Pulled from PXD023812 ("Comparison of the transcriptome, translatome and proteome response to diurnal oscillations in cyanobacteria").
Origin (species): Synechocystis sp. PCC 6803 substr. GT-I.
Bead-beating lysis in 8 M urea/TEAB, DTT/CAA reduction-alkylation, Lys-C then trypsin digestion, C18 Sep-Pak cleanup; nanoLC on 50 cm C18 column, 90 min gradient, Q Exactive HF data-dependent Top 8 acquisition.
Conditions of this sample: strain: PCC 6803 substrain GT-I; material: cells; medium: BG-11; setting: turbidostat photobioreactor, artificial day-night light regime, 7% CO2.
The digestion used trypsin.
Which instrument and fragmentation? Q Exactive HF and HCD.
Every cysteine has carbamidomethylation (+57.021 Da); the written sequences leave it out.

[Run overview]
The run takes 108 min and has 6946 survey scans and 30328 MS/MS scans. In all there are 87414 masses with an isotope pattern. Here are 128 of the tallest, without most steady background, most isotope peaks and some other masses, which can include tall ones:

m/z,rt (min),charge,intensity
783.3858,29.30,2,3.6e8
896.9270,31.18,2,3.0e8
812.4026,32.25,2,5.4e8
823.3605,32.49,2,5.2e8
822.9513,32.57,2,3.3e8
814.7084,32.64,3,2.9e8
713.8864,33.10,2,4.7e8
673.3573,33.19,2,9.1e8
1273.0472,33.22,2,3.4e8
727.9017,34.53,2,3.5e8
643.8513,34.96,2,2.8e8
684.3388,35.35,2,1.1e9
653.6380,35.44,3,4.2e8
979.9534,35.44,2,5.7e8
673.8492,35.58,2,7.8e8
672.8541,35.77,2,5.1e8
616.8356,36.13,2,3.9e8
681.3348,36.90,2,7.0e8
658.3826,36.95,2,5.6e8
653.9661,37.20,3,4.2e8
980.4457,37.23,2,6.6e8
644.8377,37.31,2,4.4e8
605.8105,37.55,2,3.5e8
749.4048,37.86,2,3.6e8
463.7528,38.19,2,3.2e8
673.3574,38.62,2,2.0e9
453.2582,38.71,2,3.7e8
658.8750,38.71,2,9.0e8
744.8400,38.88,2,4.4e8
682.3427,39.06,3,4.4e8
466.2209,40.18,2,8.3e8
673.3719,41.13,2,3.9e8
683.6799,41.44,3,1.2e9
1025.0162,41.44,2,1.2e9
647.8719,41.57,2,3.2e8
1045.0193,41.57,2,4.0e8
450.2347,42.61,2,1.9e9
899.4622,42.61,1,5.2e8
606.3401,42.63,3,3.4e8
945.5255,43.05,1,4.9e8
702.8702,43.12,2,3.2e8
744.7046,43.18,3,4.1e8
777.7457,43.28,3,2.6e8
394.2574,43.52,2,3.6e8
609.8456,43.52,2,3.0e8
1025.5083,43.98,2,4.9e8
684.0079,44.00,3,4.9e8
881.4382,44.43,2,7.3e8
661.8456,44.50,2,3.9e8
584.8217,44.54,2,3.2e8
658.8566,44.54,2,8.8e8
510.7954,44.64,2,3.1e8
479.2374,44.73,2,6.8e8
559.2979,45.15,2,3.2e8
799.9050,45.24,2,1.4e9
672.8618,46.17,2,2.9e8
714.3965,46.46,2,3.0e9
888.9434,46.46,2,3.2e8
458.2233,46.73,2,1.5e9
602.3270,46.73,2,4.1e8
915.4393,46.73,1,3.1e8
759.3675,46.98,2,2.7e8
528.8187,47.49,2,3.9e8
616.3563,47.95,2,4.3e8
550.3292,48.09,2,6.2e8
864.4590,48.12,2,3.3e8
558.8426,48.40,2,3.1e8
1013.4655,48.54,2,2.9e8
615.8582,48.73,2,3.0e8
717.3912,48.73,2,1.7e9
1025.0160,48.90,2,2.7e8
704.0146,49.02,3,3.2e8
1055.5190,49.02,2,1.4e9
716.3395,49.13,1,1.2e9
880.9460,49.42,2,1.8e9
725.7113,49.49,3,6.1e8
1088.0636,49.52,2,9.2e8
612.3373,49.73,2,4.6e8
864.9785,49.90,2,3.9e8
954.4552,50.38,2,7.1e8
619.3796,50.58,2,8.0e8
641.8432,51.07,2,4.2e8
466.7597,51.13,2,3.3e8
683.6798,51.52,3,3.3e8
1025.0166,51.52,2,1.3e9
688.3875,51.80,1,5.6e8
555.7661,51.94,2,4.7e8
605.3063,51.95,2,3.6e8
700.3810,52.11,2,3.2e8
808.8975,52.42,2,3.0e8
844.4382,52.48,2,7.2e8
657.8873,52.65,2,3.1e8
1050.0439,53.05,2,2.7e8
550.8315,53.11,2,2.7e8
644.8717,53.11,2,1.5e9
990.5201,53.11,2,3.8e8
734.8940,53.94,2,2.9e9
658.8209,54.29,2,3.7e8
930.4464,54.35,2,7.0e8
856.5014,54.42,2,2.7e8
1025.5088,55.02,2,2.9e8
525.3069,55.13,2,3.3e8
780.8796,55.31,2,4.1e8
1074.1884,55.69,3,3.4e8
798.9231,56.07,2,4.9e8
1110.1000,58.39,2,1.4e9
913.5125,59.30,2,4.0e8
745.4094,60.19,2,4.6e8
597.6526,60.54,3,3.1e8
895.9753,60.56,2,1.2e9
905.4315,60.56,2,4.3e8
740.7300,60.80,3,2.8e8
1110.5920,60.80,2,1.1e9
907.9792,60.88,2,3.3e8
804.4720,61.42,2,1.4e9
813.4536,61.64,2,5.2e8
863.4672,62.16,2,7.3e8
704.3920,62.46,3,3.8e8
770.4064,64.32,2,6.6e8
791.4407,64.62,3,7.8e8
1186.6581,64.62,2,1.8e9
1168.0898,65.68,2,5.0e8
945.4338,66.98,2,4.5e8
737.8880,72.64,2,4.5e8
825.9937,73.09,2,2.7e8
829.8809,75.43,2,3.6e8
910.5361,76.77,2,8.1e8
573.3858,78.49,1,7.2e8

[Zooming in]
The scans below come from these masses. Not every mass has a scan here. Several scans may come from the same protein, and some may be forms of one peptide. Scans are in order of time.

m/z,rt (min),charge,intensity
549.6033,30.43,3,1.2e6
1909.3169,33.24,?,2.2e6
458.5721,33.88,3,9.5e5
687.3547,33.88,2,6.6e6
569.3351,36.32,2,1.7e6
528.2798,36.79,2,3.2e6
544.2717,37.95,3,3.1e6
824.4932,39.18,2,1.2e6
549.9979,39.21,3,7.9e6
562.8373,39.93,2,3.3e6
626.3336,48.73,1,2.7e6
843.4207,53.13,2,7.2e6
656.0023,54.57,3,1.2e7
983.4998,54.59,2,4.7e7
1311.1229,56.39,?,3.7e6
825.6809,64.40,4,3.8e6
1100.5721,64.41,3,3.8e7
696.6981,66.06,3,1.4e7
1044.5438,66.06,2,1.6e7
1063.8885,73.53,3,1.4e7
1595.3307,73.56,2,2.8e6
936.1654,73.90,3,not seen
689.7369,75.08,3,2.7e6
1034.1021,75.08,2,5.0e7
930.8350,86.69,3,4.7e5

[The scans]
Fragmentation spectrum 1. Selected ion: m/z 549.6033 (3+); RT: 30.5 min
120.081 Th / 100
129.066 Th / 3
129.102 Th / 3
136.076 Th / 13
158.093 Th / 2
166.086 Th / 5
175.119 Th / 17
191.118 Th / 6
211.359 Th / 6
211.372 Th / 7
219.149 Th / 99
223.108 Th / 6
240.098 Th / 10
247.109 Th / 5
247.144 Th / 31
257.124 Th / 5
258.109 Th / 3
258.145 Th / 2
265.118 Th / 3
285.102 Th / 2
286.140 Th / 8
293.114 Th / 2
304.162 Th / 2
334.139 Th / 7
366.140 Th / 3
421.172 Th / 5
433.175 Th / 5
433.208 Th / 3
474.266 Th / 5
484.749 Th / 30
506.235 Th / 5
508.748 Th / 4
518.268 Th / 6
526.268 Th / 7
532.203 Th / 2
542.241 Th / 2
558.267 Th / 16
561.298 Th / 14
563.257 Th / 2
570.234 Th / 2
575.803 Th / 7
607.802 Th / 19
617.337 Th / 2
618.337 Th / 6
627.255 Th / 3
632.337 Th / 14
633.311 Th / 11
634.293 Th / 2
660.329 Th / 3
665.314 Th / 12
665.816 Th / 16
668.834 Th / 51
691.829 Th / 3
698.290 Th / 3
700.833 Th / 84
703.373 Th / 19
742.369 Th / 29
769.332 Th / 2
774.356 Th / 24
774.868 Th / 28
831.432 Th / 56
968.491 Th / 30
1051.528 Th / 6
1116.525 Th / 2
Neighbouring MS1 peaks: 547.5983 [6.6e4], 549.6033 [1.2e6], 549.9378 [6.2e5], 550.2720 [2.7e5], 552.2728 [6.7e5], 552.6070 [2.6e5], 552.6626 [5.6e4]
Peptide candidates:
* VFADVM(ox)HGAAASGLER | confident
Labelled peaks:
y1+: 175.119
y2+: 304.162
y4+: 474.266
y5+: 561.298
y6+: 632.337
y7+: 703.373
y9+: 831.432
y10+: 968.491
y10++: 484.749
y11++: 558.267
y12++: 607.802
y13++: 665.314
y14++: 700.833
b2+: 247.144
b4+: 433.208
y1-NH3+: 158.093
y11-CH4SO+: 1051.528
y11-CH4SO++: 526.268
y12-CH4SO++: 575.803
y13-CH4SO++: 633.311
y14-CH4SO++: 668.834
y14-H2O++: 691.829
a2+: 219.149
internal-GA: 129.066
internal-VM(ox): 247.109
internal-SGL: 258.145
internal-M(ox)H: 285.102
internal-ADV: 286.140
internal-FAD: 334.139
internal-ADVM(ox): 433.175
imm(F): 120.081
y13++ isotope: 665.816

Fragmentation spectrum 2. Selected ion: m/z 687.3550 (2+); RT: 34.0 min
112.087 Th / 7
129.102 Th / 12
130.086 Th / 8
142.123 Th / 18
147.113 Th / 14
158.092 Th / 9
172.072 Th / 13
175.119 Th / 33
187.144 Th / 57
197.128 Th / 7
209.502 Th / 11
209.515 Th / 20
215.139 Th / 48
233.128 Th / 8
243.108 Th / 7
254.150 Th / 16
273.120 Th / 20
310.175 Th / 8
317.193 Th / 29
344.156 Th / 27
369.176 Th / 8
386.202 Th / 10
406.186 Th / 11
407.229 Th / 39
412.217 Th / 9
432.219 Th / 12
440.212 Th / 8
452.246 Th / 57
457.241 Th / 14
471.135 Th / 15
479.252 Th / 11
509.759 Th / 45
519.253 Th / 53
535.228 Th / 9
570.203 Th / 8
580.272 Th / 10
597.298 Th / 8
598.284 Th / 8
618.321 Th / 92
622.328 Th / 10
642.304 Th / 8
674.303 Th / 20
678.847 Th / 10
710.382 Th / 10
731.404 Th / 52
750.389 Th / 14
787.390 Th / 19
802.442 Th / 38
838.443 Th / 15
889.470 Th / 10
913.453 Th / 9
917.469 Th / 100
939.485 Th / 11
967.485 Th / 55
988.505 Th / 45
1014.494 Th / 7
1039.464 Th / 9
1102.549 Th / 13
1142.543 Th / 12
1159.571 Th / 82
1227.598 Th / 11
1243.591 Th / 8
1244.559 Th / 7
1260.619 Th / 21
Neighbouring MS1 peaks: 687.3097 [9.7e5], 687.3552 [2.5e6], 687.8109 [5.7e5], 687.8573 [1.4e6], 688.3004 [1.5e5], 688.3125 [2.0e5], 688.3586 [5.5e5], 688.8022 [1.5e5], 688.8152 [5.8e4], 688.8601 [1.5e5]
Peptide candidates:
* (pyro)-QRIESIQEPYK | confident
Labelled peaks:
y1+: 147.113
y2+: 310.175
y3+: 407.229
b5+: 597.298
b6+: 710.382
b7+: 838.443
b8+: 967.485
b10+: 1227.598
y1-H2O+: 129.102
y1-NH3+: 130.086
b5-NH3+: 580.272
a8+: 939.485
p-NH3++: 678.847
imm(R-NH3): 112.087

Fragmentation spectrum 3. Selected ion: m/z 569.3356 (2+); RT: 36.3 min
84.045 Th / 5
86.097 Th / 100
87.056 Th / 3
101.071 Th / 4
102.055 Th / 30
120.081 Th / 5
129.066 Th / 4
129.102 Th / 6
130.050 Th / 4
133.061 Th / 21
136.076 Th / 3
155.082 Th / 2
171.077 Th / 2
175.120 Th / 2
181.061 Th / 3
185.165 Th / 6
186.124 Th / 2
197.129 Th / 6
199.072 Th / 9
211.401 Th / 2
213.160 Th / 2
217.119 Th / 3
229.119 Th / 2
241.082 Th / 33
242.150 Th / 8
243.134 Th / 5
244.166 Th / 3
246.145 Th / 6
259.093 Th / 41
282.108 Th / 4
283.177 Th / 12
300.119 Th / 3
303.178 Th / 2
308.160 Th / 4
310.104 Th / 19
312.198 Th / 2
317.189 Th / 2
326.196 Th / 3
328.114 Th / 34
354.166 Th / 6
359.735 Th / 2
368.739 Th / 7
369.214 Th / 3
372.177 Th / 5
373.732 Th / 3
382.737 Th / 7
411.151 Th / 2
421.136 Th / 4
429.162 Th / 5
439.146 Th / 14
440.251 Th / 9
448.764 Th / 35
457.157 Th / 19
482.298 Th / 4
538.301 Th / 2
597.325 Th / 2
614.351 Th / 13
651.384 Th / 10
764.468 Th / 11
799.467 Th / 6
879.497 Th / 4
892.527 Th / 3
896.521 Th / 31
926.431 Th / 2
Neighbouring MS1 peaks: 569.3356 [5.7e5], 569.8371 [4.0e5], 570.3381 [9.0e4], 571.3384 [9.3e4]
Peptide candidates:
* GALPGKPGTLLN | confident
Labelled peaks:
y1+: 133.061
y2+: 246.145
y6+: 614.351
y8+: 799.467
y9+: 896.521
y9++: 448.764
b2+: 129.066
b3+: 242.150
b10+: 892.527
y2-NH3+: 229.119
y6-NH3+: 597.325
y9-NH3+: 879.497
y9-NH3++: 440.251
a2+: 101.071
internal-PG: 155.082
internal-GK: 186.124
internal-PGK: 283.177
internal-PGTL: 369.214
internal-PGTLL: 482.298
internal-PGKPGT: 538.301
imm(L/I): 86.097
imm(N): 87.056

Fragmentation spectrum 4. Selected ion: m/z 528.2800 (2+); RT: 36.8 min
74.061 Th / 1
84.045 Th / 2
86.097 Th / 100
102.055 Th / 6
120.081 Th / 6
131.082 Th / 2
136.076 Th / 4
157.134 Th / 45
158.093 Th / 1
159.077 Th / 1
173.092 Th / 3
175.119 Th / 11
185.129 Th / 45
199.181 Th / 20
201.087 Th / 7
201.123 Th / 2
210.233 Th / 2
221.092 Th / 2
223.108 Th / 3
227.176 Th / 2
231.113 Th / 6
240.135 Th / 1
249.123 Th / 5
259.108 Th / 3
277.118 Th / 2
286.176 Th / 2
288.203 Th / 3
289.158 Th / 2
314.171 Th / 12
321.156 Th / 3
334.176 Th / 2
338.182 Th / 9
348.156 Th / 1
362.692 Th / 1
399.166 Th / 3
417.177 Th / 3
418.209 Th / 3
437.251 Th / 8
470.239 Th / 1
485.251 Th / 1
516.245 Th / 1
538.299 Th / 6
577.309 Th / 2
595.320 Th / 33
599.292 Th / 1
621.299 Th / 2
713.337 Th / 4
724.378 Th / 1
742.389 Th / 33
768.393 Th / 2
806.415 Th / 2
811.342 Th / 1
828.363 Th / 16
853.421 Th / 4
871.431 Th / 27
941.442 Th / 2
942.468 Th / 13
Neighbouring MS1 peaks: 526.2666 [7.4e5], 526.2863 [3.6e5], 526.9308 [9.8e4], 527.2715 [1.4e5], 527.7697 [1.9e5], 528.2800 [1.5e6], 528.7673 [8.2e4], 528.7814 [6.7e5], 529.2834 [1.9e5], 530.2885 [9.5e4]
Peptide candidates:
* LAEFGTVYR | confident
Labelled peaks:
y1+: 175.119
y2+: 338.182
y3+: 437.251
y4+: 538.299
y5+: 595.320
y6+: 742.389
y7+: 871.431
y8+: 942.468
b2+: 185.129
b3+: 314.171
y1-NH3+: 158.093
y2-NH3+: 321.156
y5-H2O+: 577.309
y5-H2O++: 289.158
y6-H2O+: 724.378
y6-H2O++: 362.692
y7-H2O+: 853.421
a2+: 157.134
a3+: 286.176
internal-GT-CO: 131.082
internal-GT: 159.077
internal-AE-CO: 173.092
internal-AE: 201.087
internal-TV: 201.123
internal-EF-CO: 249.123
internal-EF-H2O: 259.108
internal-EF: 277.118
internal-AEF: 348.156
imm(T): 74.061
imm(E-H2O): 84.045
imm(L/I): 86.097
imm(E): 102.055
imm(F): 120.081
imm(Y): 136.076

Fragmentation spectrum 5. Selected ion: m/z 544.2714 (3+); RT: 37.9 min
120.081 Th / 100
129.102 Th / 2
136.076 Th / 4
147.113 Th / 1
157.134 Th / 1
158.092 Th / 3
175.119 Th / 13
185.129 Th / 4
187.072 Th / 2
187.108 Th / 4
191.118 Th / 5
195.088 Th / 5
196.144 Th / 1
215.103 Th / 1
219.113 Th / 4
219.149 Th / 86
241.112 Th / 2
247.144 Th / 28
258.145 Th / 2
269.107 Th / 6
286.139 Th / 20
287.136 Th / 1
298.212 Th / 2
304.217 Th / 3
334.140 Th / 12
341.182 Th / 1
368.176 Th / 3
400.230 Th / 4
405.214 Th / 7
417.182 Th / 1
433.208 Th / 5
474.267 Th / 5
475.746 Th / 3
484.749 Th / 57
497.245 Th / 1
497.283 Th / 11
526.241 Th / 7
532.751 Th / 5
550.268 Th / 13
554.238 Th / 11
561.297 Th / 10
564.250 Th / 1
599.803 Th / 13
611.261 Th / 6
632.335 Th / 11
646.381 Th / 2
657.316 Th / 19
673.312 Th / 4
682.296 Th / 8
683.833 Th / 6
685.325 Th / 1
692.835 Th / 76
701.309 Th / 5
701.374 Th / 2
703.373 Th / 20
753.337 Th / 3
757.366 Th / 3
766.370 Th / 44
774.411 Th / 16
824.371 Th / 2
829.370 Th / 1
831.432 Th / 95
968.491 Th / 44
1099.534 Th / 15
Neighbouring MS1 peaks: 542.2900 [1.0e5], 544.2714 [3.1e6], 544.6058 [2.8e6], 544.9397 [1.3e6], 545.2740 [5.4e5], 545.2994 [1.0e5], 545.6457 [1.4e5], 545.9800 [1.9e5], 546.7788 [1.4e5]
Relative to scan 1, the neutral mass is about 16.00 Da lighter. Recurring here: that scan's y1+, y4+, y5+, y6+, y7+, y9+, y10+ and y10++. Moved by the same mass, divided by the ion's charge: that scan's y11++ to 550.268, y12++ to 599.803, y13++ to 657.316, y14++ to 692.835.
Peptide candidates:
* VFADVMHGAAASGLER | confident
Labelled peaks:
y1+: 175.119
y4+: 474.267
y5+: 561.297
y6+: 632.335
y7+: 703.373
y8+: 774.411
y9+: 831.432
y10+: 968.491
y10++: 484.749
y11+: 1099.534
y11++: 550.268
y12++: 599.803
y13++: 657.316
y14++: 692.835
y15++: 766.370
b2+: 247.144
b4+: 433.208
y1-NH3+: 158.092
y2-NH3+: 287.136
y10-H2O++: 475.746
y14-H2O++: 683.833
y15-H2O++: 757.366
a2+: 219.149
a4+: 405.214
internal-AD: 187.072
internal-DV-CO: 187.108
internal-FA-CO: 191.118
internal-HG: 195.088
internal-DV: 215.103
internal-FA: 219.113
internal-MH-CO: 241.112
internal-SGL: 258.145
internal-MH: 269.107
internal-ADV: 286.139
internal-FAD: 334.140
internal-VMH: 368.176
internal-ADVM: 417.182
imm(F): 120.081

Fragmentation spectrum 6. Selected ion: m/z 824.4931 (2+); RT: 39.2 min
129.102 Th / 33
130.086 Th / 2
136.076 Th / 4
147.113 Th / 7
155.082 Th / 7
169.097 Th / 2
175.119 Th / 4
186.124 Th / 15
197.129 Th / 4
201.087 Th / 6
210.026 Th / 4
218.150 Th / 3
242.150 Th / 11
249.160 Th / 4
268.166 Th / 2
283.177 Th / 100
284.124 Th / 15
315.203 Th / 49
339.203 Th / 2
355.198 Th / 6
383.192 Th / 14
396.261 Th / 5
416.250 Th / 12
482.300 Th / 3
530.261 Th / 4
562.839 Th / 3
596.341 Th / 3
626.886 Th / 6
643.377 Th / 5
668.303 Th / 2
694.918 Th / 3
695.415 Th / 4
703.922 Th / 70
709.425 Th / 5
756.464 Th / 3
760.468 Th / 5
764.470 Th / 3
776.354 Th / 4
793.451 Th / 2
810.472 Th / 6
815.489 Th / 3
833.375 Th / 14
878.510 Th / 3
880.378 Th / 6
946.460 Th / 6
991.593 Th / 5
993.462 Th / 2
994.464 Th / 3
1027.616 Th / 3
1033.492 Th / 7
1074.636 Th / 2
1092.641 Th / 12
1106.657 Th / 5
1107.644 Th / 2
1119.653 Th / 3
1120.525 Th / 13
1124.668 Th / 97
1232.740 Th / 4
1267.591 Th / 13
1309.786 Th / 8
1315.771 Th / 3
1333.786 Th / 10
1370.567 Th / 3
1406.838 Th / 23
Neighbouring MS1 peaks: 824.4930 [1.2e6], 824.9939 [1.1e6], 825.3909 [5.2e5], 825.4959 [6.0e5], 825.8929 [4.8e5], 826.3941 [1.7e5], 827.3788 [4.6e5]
Relative to scan 3, the neutral mass is about 510.32 Da heavier. Shared peaks include that scan's b3+. Moved by the same mass: that scan's y1+ to 643.377 (y6+ here), y2+ to 756.464 (y7+ here), y6+ to 1124.668 (y11+ here), y8+ to 1309.786 (y13+ here), y9+ to 1406.838 (y14+ here).
Peptide candidates:
* GALPGKPGTLLNITPAK | confident
Labelled peaks:
y1+: 147.113
y2+: 218.150
y3+: 315.203
y4+: 416.250
y6+: 643.377
y7+: 756.464
y10+: 1027.616
y11+: 1124.668
y11++: 562.839
y12++: 626.886
y13+: 1309.786
y14+: 1406.838
y14++: 703.922
y15++: 760.468
b3+: 242.150
b4+: 339.203
b12+: 1119.653
b13+: 1232.740
b14+: 1333.786
y1-H2O+: 129.102
y1-NH3+: 130.086
y11-H2O+: 1106.657
y11-NH3+: 1107.644
y14-H2O++: 694.918
y14-NH3++: 695.415
b14-H2O+: 1315.771
p-H2O++: 815.489
internal-PG: 155.082
internal-PA: 169.097
internal-GK: 186.124
internal-LPG: 268.166
internal-PGK: 283.177
internal-LPGK: 396.261
internal-PGTLL: 482.300
internal-PGTLLN: 596.341

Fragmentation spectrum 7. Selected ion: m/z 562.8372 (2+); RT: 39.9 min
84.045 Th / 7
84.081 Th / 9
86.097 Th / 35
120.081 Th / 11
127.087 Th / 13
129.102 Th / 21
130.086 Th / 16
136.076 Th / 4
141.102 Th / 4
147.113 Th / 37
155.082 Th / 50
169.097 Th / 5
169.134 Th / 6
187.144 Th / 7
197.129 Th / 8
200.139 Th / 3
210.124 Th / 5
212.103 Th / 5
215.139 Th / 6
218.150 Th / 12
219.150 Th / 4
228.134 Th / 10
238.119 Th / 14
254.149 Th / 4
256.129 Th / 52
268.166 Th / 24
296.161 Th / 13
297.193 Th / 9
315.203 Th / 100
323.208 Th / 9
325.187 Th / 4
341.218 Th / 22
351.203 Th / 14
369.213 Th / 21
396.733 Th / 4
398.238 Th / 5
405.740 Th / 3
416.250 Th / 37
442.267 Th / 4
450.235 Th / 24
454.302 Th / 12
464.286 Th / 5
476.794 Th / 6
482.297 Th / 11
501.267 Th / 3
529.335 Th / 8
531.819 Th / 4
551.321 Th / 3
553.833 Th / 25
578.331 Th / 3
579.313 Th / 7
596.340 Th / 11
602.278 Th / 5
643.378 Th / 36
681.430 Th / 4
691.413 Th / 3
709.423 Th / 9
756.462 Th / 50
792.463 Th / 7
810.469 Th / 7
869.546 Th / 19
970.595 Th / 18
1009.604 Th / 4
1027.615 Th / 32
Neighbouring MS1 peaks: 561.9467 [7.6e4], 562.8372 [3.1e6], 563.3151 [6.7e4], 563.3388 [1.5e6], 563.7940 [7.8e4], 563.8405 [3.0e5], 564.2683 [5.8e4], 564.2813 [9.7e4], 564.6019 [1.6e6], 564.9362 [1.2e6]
Relative to scan 6, the neutral mass is about 523.31 Da lighter. The peaks in common include scan 6's y1+, y2+, y3+, y4+, y6+, y7+ and y10+. Shifted by that mass: scan 6's b12+ to 596.340 (b6+ here), b13+ to 709.423 (b7+ here), b14+ to 810.469 (b8+ here).
Peptide candidates:
* PGTLLNITPAK | confident
Labelled peaks:
y1+: 147.113
y2+: 218.150
y3+: 315.203
y4+: 416.250
y5+: 529.335
y6+: 643.378
y7+: 756.462
y8+: 869.546
y9+: 970.595
y10+: 1027.615
b2+: 155.082
b3+: 256.129
b4+: 369.213
b5+: 482.297
b6+: 596.340
b7+: 709.423
b8+: 810.469
y1-H2O+: 129.102
y1-NH3+: 130.086
y2-H2O+: 200.139
y3-H2O+: 297.193
y4-H2O+: 398.238
y9-H2O++: 476.794
y10-H2O+: 1009.604
b3-H2O+: 238.119
b4-H2O+: 351.203
b5-H2O+: 464.286
b6-H2O+: 578.331
b6-NH3+: 579.313
b7-H2O+: 691.413
b8-H2O+: 792.463
a2+: 127.087
a3+: 228.134
a4+: 341.218
a5+: 454.302
a7+: 681.430
p-H2O++: 553.833
internal-PA-CO: 141.102
internal-PA: 169.097
internal-TL-CO: 187.144
internal-TL-H2O: 197.129
internal-TL: 215.139
internal-TLLN: 442.267
imm(K-NH3): 84.081
imm(L/I): 86.097

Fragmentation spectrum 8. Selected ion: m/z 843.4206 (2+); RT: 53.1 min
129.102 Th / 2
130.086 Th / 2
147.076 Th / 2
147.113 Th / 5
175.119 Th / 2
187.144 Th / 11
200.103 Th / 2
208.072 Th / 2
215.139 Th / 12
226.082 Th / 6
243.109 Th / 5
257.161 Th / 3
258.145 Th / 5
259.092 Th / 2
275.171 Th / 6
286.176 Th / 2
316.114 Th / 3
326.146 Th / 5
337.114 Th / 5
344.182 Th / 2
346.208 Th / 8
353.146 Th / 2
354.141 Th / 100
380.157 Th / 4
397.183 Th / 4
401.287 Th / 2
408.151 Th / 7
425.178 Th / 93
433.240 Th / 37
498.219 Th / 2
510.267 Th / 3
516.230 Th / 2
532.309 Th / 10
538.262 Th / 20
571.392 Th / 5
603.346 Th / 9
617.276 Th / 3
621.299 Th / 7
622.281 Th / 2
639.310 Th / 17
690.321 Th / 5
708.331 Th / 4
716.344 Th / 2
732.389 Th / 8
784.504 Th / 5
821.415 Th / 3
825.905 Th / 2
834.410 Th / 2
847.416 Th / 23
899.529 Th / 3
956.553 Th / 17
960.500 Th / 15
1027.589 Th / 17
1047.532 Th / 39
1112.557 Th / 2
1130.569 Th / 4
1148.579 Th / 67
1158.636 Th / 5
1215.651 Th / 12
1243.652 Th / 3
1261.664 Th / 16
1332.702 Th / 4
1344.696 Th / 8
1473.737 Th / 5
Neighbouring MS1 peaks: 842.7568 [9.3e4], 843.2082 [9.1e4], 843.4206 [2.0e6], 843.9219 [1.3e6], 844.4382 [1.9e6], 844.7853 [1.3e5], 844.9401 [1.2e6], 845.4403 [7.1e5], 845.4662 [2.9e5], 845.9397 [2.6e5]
Peptide candidates:
* (pyro)-QNQALTSLDEAVSAQK | confident
Labelled peaks:
y1+: 147.113
y2+: 275.171
y3+: 346.208
y4+: 433.240
y5+: 532.309
y6+: 603.346
y7+: 732.389
y8+: 847.416
y9+: 960.500
y10+: 1047.532
y11+: 1148.579
y12+: 1261.664
y13+: 1332.702
b2+: 226.082
b3+: 354.141
b4+: 425.178
b5+: 538.262
b6+: 639.310
y1-H2O+: 129.102
y1-NH3+: 130.086
y2-H2O+: 257.161
y2-NH3+: 258.145
y11-H2O+: 1130.569
y12-H2O+: 1243.652
b2-H2O+: 208.072
b3-NH3+: 337.114
b4-NH3+: 408.151
b6-H2O+: 621.299
b6-NH3+: 622.281
b7-H2O+: 708.331
b8-H2O+: 821.415
a3+: 326.146
a4+: 397.183
a5+: 510.267
p-H2O++: 834.410
internal-LT-CO: 187.144
internal-QA: 200.103
internal-LT: 215.139
internal-NQ: 243.109
internal-ALT: 286.176
internal-DEA: 316.114

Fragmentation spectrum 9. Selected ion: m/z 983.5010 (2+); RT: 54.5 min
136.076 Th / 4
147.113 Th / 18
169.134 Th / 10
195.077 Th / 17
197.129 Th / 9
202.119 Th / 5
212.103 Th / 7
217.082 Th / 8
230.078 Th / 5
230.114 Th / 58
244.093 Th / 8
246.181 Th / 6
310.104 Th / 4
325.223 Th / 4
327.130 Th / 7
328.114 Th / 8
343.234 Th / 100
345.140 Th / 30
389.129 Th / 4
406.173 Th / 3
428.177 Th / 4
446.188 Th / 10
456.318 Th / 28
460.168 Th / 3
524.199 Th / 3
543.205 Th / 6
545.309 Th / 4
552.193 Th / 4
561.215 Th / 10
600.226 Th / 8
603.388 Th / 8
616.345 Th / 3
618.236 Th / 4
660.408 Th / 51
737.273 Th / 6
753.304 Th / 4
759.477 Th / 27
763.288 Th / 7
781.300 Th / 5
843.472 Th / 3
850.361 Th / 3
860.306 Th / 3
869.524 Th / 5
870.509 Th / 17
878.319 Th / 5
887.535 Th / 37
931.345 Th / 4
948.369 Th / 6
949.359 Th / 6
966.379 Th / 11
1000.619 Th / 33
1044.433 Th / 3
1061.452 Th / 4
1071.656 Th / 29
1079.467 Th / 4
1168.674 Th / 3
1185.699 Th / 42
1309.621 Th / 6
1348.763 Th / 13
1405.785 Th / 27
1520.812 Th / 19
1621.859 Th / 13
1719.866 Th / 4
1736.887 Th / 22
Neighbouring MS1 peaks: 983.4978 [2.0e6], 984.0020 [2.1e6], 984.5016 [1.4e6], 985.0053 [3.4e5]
Peptide candidates:
* TQDTDGYNAIQVGFLPVK | confident
Labelled peaks:
y1+: 147.113
y2+: 246.181
y3+: 343.234
y4+: 456.318
y5+: 603.388
y6+: 660.408
y7+: 759.477
y8+: 887.535
y9+: 1000.619
y10+: 1071.656
y11+: 1185.699
y12+: 1348.763
y13+: 1405.785
y14+: 1520.812
y15+: 1621.859
y16+: 1736.887
b2+: 230.114
b3+: 345.140
b4+: 446.188
b5+: 561.215
b6+: 618.236
b7+: 781.300
b9+: 966.379
b10+: 1079.467
y3-H2O+: 325.223
y8-NH3+: 870.509
y11-NH3+: 1168.674
y16-NH3+: 1719.866
b2-H2O+: 212.103
b3-H2O+: 327.130
b3-NH3+: 328.114
b4-H2O+: 428.177
b5-H2O+: 543.205
b6-H2O+: 600.226
b7-H2O+: 763.288
b8-NH3+: 878.319
b9-H2O+: 948.369
b9-NH3+: 949.359
b10-H2O+: 1061.452
a2+: 202.119
a7+: 753.304
internal-PV-CO: 169.134
internal-PV: 197.129
internal-DT: 217.082
internal-QD: 244.093
internal-DTDG: 389.129
internal-GYNA: 406.173
internal-QDTD: 460.168
imm(Y): 136.076

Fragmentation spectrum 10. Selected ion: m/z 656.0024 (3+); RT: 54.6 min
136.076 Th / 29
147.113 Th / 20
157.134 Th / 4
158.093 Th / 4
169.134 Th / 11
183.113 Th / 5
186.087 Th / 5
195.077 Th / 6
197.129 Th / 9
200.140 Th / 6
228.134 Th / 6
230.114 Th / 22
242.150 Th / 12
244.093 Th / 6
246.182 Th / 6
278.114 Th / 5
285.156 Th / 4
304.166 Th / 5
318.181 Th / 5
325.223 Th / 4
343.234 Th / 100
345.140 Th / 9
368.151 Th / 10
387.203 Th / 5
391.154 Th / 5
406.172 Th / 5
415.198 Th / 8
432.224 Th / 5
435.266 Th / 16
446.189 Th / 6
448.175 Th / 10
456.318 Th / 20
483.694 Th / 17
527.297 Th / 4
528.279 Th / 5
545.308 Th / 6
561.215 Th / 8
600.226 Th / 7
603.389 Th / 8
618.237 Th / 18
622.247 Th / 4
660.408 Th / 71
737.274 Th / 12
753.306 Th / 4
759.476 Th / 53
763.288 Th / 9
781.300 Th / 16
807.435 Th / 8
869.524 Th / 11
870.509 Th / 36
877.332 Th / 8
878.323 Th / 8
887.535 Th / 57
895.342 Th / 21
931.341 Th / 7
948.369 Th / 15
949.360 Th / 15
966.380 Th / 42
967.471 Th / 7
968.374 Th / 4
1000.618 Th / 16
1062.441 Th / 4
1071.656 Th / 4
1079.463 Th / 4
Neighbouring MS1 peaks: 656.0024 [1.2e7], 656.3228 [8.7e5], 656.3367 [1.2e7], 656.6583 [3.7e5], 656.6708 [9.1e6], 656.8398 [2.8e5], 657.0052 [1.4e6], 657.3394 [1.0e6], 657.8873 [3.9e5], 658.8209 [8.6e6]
Same neutral mass as scan 9, in a different charge state and at about the same time. The peaks in common include that scan's y3+, y4+, y5+, y6+, y7+, y8+, y9+ and y10+.
Peptide candidates:
* TQDTDGYNAIQVGFLPVK | confident
Labelled peaks:
y1+: 147.113
y2+: 246.182
y3+: 343.234
y4+: 456.318
y5+: 603.389
y6+: 660.408
y7+: 759.476
y8+: 887.535
y9+: 1000.618
y10+: 1071.656
b2+: 230.114
b3+: 345.140
b4+: 446.189
b5+: 561.215
b6+: 618.237
b7+: 781.300
b8+: 895.342
b9+: 966.380
b10+: 1079.463
y3-H2O+: 325.223
y8-NH3+: 870.509
b6-H2O+: 600.226
b7-H2O+: 763.288
b8-H2O+: 877.332
b8-NH3+: 878.323
b9-H2O+: 948.369
b9-NH3+: 949.360
b10-NH3+: 1062.441
a7+: 753.306
internal-NA-CO: 158.093
internal-PV-CO: 169.134
internal-NA: 186.087
internal-PV: 197.129
internal-QV-CO: 200.140
internal-QV: 228.134
internal-IQ: 242.150
internal-QD: 244.093
internal-YN: 278.114
internal-QVG: 285.156
internal-VGF: 304.166
internal-GFL: 318.181
internal-GYNA: 406.172
internal-QVGF: 432.224
imm(Y): 136.076

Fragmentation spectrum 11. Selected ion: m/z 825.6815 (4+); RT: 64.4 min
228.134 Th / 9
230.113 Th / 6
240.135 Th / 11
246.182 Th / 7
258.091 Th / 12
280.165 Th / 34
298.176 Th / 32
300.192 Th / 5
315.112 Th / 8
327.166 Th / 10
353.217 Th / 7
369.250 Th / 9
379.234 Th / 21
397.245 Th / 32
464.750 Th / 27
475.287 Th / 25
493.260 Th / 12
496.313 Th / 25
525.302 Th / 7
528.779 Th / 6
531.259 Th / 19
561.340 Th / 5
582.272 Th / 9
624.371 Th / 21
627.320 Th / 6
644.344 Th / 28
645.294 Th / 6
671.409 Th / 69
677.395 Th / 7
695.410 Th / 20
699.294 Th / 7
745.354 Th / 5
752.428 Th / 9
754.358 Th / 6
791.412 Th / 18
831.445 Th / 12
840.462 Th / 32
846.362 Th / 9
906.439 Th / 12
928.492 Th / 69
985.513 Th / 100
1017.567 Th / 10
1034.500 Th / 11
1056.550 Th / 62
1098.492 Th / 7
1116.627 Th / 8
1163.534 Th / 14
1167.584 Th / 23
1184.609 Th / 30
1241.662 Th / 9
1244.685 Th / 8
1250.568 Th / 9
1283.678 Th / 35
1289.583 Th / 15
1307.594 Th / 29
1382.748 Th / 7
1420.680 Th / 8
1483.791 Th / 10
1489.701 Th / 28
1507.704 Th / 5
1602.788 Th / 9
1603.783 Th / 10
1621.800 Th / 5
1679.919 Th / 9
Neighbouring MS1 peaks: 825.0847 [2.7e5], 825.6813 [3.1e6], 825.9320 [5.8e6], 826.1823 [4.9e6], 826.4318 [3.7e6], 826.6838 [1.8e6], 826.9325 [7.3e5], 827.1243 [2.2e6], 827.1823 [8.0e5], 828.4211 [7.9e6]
Peptide candidates:
* LGMTQIFDQESGISIPVTVVQAGPCPVTQVK | confident
Labelled peaks:
y2+: 246.182
y4+: 475.287
y6+: 671.409
y7+: 831.445
y8+: 928.492
y8++: 464.750
y9+: 985.513
y9++: 493.260
y10+: 1056.550
y10++: 528.779
y11+: 1184.609
y12+: 1283.678
y13+: 1382.748
y14+: 1483.791
y16+: 1679.919
y16++: 840.462
b5+: 531.259
b6+: 644.344
b7+: 791.412
b8+: 906.439
b9+: 1034.500
b10+: 1163.534
b11+: 1250.568
b12+: 1307.594
b13+: 1420.680
b14+: 1507.704
y11-NH3+: 1167.584
b6-NH3+: 627.320
b12-H2O+: 1289.583
b14-H2O+: 1489.701
b15-H2O+: 1602.788
internal-VQ: 228.134
internal-TQ: 230.113
internal-PC: 258.091
internal-SIP-H2O: 280.165
internal-SIP: 298.176
internal-VTV: 300.192
internal-GPC: 315.112
internal-SIPV: 397.245
internal-PVTVV: 496.313
internal-PVTQV: 525.302
internal-PVTVVQ: 624.371
b15-H2O+ isotope: 1603.783

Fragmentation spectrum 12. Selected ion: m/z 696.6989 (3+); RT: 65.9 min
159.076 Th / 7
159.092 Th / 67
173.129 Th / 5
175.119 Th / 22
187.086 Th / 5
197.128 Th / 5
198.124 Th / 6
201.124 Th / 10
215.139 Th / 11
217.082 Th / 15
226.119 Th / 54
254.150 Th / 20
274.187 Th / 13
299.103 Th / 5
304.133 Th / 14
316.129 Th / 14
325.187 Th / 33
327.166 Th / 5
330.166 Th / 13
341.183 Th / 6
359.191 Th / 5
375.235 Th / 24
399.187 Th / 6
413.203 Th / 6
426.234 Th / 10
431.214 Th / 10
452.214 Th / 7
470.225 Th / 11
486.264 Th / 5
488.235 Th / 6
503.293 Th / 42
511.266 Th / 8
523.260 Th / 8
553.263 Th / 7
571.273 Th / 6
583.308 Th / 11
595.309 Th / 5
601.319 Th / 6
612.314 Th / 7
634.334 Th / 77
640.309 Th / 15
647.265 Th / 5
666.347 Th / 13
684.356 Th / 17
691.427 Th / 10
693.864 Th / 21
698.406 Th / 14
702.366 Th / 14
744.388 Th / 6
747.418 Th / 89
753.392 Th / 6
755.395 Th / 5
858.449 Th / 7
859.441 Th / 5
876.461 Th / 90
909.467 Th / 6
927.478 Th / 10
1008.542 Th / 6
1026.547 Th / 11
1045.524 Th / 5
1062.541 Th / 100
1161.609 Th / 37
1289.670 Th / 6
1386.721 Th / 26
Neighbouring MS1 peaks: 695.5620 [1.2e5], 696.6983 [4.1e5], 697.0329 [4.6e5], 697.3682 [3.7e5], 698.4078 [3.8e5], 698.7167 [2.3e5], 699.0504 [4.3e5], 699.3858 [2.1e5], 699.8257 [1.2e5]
Peptide candidates:
* ASISELTPQVWEIMQTVR | confident
Labelled peaks:
y1+: 175.119
y2+: 274.187
y3+: 375.235
y4+: 503.293
y5+: 634.334
y6+: 747.418
y7+: 876.461
y8+: 1062.541
y9+: 1161.609
y10+: 1289.670
y11+: 1386.721
y11++: 693.864
y12++: 744.388
b2+: 159.076
b4+: 359.191
b5+: 488.235
b6+: 601.319
b7+: 702.366
b9+: 927.478
b10+: 1026.547
y4-NH3+: 486.264
y7-H2O+: 858.449
y7-NH3+: 859.441
y8-NH3++: 523.260
b3-H2O+: 254.150
b4-H2O+: 341.183
b5-H2O+: 470.225
b6-H2O+: 583.308
b7-H2O+: 684.356
b9-H2O+: 909.467
b10-H2O+: 1008.542
internal-SI-CO: 173.129
internal-LT-H2O: 197.128
internal-PQ-CO: 198.124
internal-SI: 201.124
internal-LT: 215.139
internal-SE: 217.082
internal-PQ: 226.119
internal-WE: 316.129
internal-PQV: 325.187
internal-TPQ: 327.166
internal-ISE: 330.166
internal-TPQV: 426.234
internal-SELT: 431.214
internal-PQVW: 511.266
internal-PQVWE: 640.309
internal-PQVWEI: 753.392
imm(W): 159.092

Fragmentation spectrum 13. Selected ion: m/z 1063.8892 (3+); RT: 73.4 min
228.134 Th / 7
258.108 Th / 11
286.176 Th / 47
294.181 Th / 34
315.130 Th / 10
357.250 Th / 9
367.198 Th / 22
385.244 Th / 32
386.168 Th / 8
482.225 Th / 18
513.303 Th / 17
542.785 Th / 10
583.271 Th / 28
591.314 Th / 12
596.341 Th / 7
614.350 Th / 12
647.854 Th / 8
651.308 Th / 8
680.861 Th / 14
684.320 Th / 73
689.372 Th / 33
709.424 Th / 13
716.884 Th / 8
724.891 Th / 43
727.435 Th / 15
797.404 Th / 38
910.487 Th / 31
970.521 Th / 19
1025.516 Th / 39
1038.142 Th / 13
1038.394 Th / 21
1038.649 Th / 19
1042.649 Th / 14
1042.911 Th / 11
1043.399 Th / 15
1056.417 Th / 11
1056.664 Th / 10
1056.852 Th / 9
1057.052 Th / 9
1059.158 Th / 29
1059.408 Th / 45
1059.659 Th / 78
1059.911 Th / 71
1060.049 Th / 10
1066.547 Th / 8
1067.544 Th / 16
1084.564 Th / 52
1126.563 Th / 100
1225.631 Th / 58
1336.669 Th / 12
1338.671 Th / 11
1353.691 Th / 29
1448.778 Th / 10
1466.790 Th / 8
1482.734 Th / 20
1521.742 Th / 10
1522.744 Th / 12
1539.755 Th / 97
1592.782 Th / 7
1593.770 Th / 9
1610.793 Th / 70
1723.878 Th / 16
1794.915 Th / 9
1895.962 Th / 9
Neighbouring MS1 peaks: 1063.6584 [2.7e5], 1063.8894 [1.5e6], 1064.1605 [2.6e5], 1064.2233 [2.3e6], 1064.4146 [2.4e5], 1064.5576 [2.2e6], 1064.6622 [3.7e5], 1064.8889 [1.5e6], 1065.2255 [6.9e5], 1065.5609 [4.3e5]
Peptide candidates:
* TALVQTLNENPLTAIAGEQVTDLLTTDGYK | confident
Labelled peaks:
y3+: 367.198
y4+: 482.225
y5+: 583.271
y6+: 684.320
y7+: 797.404
y8+: 910.487
y9+: 1025.516
y10+: 1126.563
y11+: 1225.631
y12+: 1353.691
y13+: 1482.734
y14+: 1539.755
y15+: 1610.793
y16+: 1723.878
y17+: 1794.915
y18+: 1895.962
b3+: 286.176
b4+: 385.244
b5+: 513.303
b6+: 614.350
b7+: 727.435
b9+: 970.521
b10+: 1084.564
b14+: 1466.790
y12-NH3+: 1336.669
y14-H2O+: 1521.742
y15-H2O+: 1592.782
y15-NH3+: 1593.770
b6-H2O+: 596.341
b7-H2O+: 709.424
b10-H2O+: 1066.547
b10-NH3+: 1067.544
b14-H2O+: 1448.778
a4+: 357.250
internal-VQ: 228.134
internal-EQ: 258.108
internal-GEQ: 315.130
internal-AGEQ: 386.168
y14-H2O+ isotope: 1522.744

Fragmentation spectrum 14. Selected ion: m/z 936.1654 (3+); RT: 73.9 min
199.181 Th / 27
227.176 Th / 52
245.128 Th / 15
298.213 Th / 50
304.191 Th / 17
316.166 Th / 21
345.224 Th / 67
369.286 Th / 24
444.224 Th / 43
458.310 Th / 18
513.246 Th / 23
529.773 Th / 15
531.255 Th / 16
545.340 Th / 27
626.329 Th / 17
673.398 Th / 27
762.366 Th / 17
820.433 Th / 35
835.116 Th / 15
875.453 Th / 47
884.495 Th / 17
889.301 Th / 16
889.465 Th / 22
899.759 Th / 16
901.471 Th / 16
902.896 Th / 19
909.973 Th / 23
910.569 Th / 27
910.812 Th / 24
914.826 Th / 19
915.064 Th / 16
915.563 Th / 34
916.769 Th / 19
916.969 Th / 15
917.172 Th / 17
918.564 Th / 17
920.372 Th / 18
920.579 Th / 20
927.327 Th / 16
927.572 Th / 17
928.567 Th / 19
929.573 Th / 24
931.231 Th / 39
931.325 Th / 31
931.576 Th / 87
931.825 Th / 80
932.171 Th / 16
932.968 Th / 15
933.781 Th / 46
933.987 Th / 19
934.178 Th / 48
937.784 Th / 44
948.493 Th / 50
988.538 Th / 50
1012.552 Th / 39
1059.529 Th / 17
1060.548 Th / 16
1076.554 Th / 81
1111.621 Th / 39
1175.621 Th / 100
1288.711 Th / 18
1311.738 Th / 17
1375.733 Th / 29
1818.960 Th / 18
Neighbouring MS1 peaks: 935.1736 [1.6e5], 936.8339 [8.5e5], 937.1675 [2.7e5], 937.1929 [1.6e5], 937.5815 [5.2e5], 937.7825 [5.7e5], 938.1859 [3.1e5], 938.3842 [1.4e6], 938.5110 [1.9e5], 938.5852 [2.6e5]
Peptide candidates:
* LLAVSDEFLPFAQSIVQQM(ox)QSLGLR | confident
Labelled peaks:
y3+: 345.224
y4+: 458.310
y5+: 545.340
y6+: 673.398
y7+: 820.433
y8+: 948.493
y9+: 1076.554
y10+: 1175.621
y11+: 1288.711
y12+: 1375.733
y16+: 1818.960
y16++: 909.973
b2+: 227.176
b3+: 298.213
b8+: 875.453
b9+: 988.538
y8-CH4SO+: 884.495
y9-CH4SO+: 1012.552
y9-NH3+: 1059.529
y9-H2O++: 529.773
y10-CH4SO+: 1111.621
y12-CH4SO+: 1311.738
y16-NH3++: 901.471
a2+: 199.181
internal-PF: 245.128
internal-PFA: 316.166
internal-PFAQ: 444.224
internal-PFAQS: 531.255

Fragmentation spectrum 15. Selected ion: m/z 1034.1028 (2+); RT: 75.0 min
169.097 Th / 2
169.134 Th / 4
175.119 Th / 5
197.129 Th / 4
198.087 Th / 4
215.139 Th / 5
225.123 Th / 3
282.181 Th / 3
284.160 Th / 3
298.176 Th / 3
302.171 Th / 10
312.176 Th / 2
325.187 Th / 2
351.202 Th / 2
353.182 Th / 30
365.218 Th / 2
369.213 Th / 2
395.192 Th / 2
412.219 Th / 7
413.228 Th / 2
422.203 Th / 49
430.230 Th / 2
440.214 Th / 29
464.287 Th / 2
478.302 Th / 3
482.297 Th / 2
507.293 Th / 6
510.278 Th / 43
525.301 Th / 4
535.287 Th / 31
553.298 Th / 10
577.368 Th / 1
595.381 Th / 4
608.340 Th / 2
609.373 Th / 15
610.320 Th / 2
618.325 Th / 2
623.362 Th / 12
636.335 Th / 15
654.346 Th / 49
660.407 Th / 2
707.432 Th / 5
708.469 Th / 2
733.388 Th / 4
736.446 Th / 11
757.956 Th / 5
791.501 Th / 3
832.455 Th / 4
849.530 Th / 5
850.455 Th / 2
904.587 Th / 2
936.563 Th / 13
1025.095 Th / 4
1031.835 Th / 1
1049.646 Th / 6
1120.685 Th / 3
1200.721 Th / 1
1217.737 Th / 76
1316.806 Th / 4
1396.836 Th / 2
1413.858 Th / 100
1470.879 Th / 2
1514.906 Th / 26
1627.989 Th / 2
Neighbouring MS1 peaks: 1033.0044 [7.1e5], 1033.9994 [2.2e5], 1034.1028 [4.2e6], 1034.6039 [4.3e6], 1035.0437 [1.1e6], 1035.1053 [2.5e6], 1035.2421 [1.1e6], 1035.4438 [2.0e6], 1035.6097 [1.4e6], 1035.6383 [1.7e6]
Peptide candidates:
* (pyro)-QLQSLTPVPALSILLPTHR | confident
Labelled peaks:
y1+: 175.119
y2+: 312.176
y3+: 413.228
y4+: 510.278
y5+: 623.362
y6+: 736.446
y7+: 849.530
y8+: 936.563
y9+: 1049.646
y10+: 1120.685
y11+: 1217.737
y11++: 609.373
y12+: 1316.806
y13+: 1413.858
y13++: 707.432
y14+: 1514.906
y14++: 757.956
y15+: 1627.989
b2+: 225.123
b3+: 353.182
b4+: 440.214
b5+: 553.298
b6+: 654.346
y11-NH3+: 1200.721
y13-NH3+: 1396.836
b4-H2O+: 422.203
b5-H2O+: 535.287
b6-H2O+: 636.335
b7-H2O+: 733.388
b8-H2O+: 832.455
a2+: 197.129
a3+: 325.187
a4+: 412.219
a5+: 525.301
p-H2O++: 1025.095
internal-PA: 169.097
internal-LT: 215.139
internal-PAL: 282.181
internal-SLT-H2O: 284.160
internal-TPV: 298.176
internal-SLT: 302.171
internal-PVPA: 365.218
internal-PALS: 369.213
internal-QSLT: 430.230
internal-PVPAL: 478.302
internal-PALSI: 482.297
internal-PALSIL: 595.381

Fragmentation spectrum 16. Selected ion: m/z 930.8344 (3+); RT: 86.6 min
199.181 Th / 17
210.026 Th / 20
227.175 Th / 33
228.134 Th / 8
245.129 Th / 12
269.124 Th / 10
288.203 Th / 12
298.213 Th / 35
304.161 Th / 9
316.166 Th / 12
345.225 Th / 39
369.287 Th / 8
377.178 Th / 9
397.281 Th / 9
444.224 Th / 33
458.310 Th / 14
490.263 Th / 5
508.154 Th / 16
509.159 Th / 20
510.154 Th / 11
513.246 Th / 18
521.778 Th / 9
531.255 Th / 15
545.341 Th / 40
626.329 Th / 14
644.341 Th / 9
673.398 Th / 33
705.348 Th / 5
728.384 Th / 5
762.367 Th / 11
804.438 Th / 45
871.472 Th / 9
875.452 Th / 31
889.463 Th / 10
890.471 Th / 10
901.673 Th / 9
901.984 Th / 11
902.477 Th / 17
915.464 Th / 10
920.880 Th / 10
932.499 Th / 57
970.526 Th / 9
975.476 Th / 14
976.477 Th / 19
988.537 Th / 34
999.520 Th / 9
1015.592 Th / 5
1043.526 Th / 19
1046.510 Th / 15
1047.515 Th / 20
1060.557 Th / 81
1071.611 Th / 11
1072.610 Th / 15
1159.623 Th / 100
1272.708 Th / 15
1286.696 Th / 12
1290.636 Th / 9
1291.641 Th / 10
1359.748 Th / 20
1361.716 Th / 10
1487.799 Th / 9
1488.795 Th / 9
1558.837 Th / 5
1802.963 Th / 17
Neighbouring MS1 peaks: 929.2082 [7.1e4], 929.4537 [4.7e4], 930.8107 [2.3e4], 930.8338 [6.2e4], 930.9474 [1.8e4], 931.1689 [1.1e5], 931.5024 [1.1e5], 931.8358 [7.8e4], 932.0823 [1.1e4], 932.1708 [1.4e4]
Relative to scan 14, the neutral mass is about 15.99 Da lighter. Shared peaks include that scan's b2+, b3+, b8+, b9+, y3+, y4+, y5+ and y6+. Moved by the same mass: scan 14's y7+ to 804.438, y8+ to 932.499, y9+ to 1060.557, y10+ to 1159.623, y11+ to 1272.708.
Peptide candidates:
* LLAVSDEFLPFAQSIVQQMQSLGLR | confident
Labelled peaks:
y2+: 288.203
y3+: 345.225
y4+: 458.310
y5+: 545.341
y6+: 673.398
y7+: 804.438
y8+: 932.499
y9+: 1060.557
y10+: 1159.623
y11+: 1272.708
y12+: 1359.748
y13+: 1487.799
y14+: 1558.837
y16+: 1802.963
y16++: 901.984
b2+: 227.175
b3+: 298.213
b4+: 397.281
b7+: 728.384
b8+: 875.452
b9+: 988.537
y8-NH3+: 915.464
y9-NH3+: 1043.526
y9-H2O++: 521.778
b9-H2O+: 970.526
a2+: 199.181
a4+: 369.287
internal-VQ: 228.134
internal-PF: 245.129
internal-PFA: 316.166
internal-PFAQ: 444.224
internal-PFAQS: 531.255
internal-PFAQSI: 644.341
y13+ isotope: 1488.795

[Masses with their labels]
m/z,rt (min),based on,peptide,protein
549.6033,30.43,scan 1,VFADVM(ox)HGAAASGLER,Slr1334 protein (P74027)
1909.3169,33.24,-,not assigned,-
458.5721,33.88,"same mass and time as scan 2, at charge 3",(pyro)-QRIESIQEPYK,thrS
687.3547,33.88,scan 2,(pyro)-QRIESIQEPYK,thrS
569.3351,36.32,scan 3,GALPGKPGTLLN,rplC
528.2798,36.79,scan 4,LAEFGTVYR,thrS
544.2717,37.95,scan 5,VFADVMHGAAASGLER,Slr1334 protein (P74027)
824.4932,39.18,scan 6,GALPGKPGTLLNITPAK,rplC
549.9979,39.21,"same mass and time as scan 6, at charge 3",GALPGKPGTLLNITPAK,rplC
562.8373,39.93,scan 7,PGTLLNITPAK,rplC
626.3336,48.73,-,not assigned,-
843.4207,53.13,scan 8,(pyro)-QNQALTSLDEAVSAQK,Sll1830 protein (P73120)
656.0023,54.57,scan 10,TQDTDGYNAIQVGFLPVK,rplC
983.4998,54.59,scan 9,TQDTDGYNAIQVGFLPVK,rplC
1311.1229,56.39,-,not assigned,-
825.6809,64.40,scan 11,LGMTQIFDQESGISIPVTVVQAGPCPVTQVK,rplC
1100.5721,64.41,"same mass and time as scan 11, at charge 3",LGMTQIFDQESGISIPVTVVQAGPCPVTQVK,rplC
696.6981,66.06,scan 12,ASISELTPQVWEIMQTVR,Sll1830 protein (P73120)
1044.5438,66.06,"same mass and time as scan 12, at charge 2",ASISELTPQVWEIMQTVR,Sll1830 protein (P73120)
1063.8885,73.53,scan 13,TALVQTLNENPLTAIAGEQVTDLLTTDGYK,Slr1334 protein (P74027)
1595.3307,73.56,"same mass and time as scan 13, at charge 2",TALVQTLNENPLTAIAGEQVTDLLTTDGYK,Slr1334 protein (P74027)
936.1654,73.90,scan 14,LLAVSDEFLPFAQSIVQQM(ox)QSLGLR,thrS
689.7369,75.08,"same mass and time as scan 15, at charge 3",(pyro)-QLQSLTPVPALSILLPTHR,Sll1830 protein (P73120)
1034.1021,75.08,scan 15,(pyro)-QLQSLTPVPALSILLPTHR,Sll1830 protein (P73120)
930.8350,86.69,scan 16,LLAVSDEFLPFAQSIVQQMQSLGLR,thrS

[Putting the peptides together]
- Scans 1, 5 and 13: 2 peptides of Slr1334 protein (slr1334, P74027). These scans cover residues 187-202 and 405-434 of its 490 residues.
- Scans 2, 4, 14 and 16: 3 peptides of Threonine--tRNA ligase (thrS, Q55806). These scans cover residues 100-110, 317-325 and 509-533 of its 603 residues.
- Scans 3, 6, 7, 9, 10 and 11: 5 peptides of Large ribosomal subunit protein uL3 (rplC, P73320). These scans cover residues 10-58 and 192-208 of its 213 residues.
- Scans 8, 12 and 15: 3 peptides of Sll1830 protein (sll1830, P73120). These scans cover residues 9-27, 234-251 and 255-270 of its 358 residues.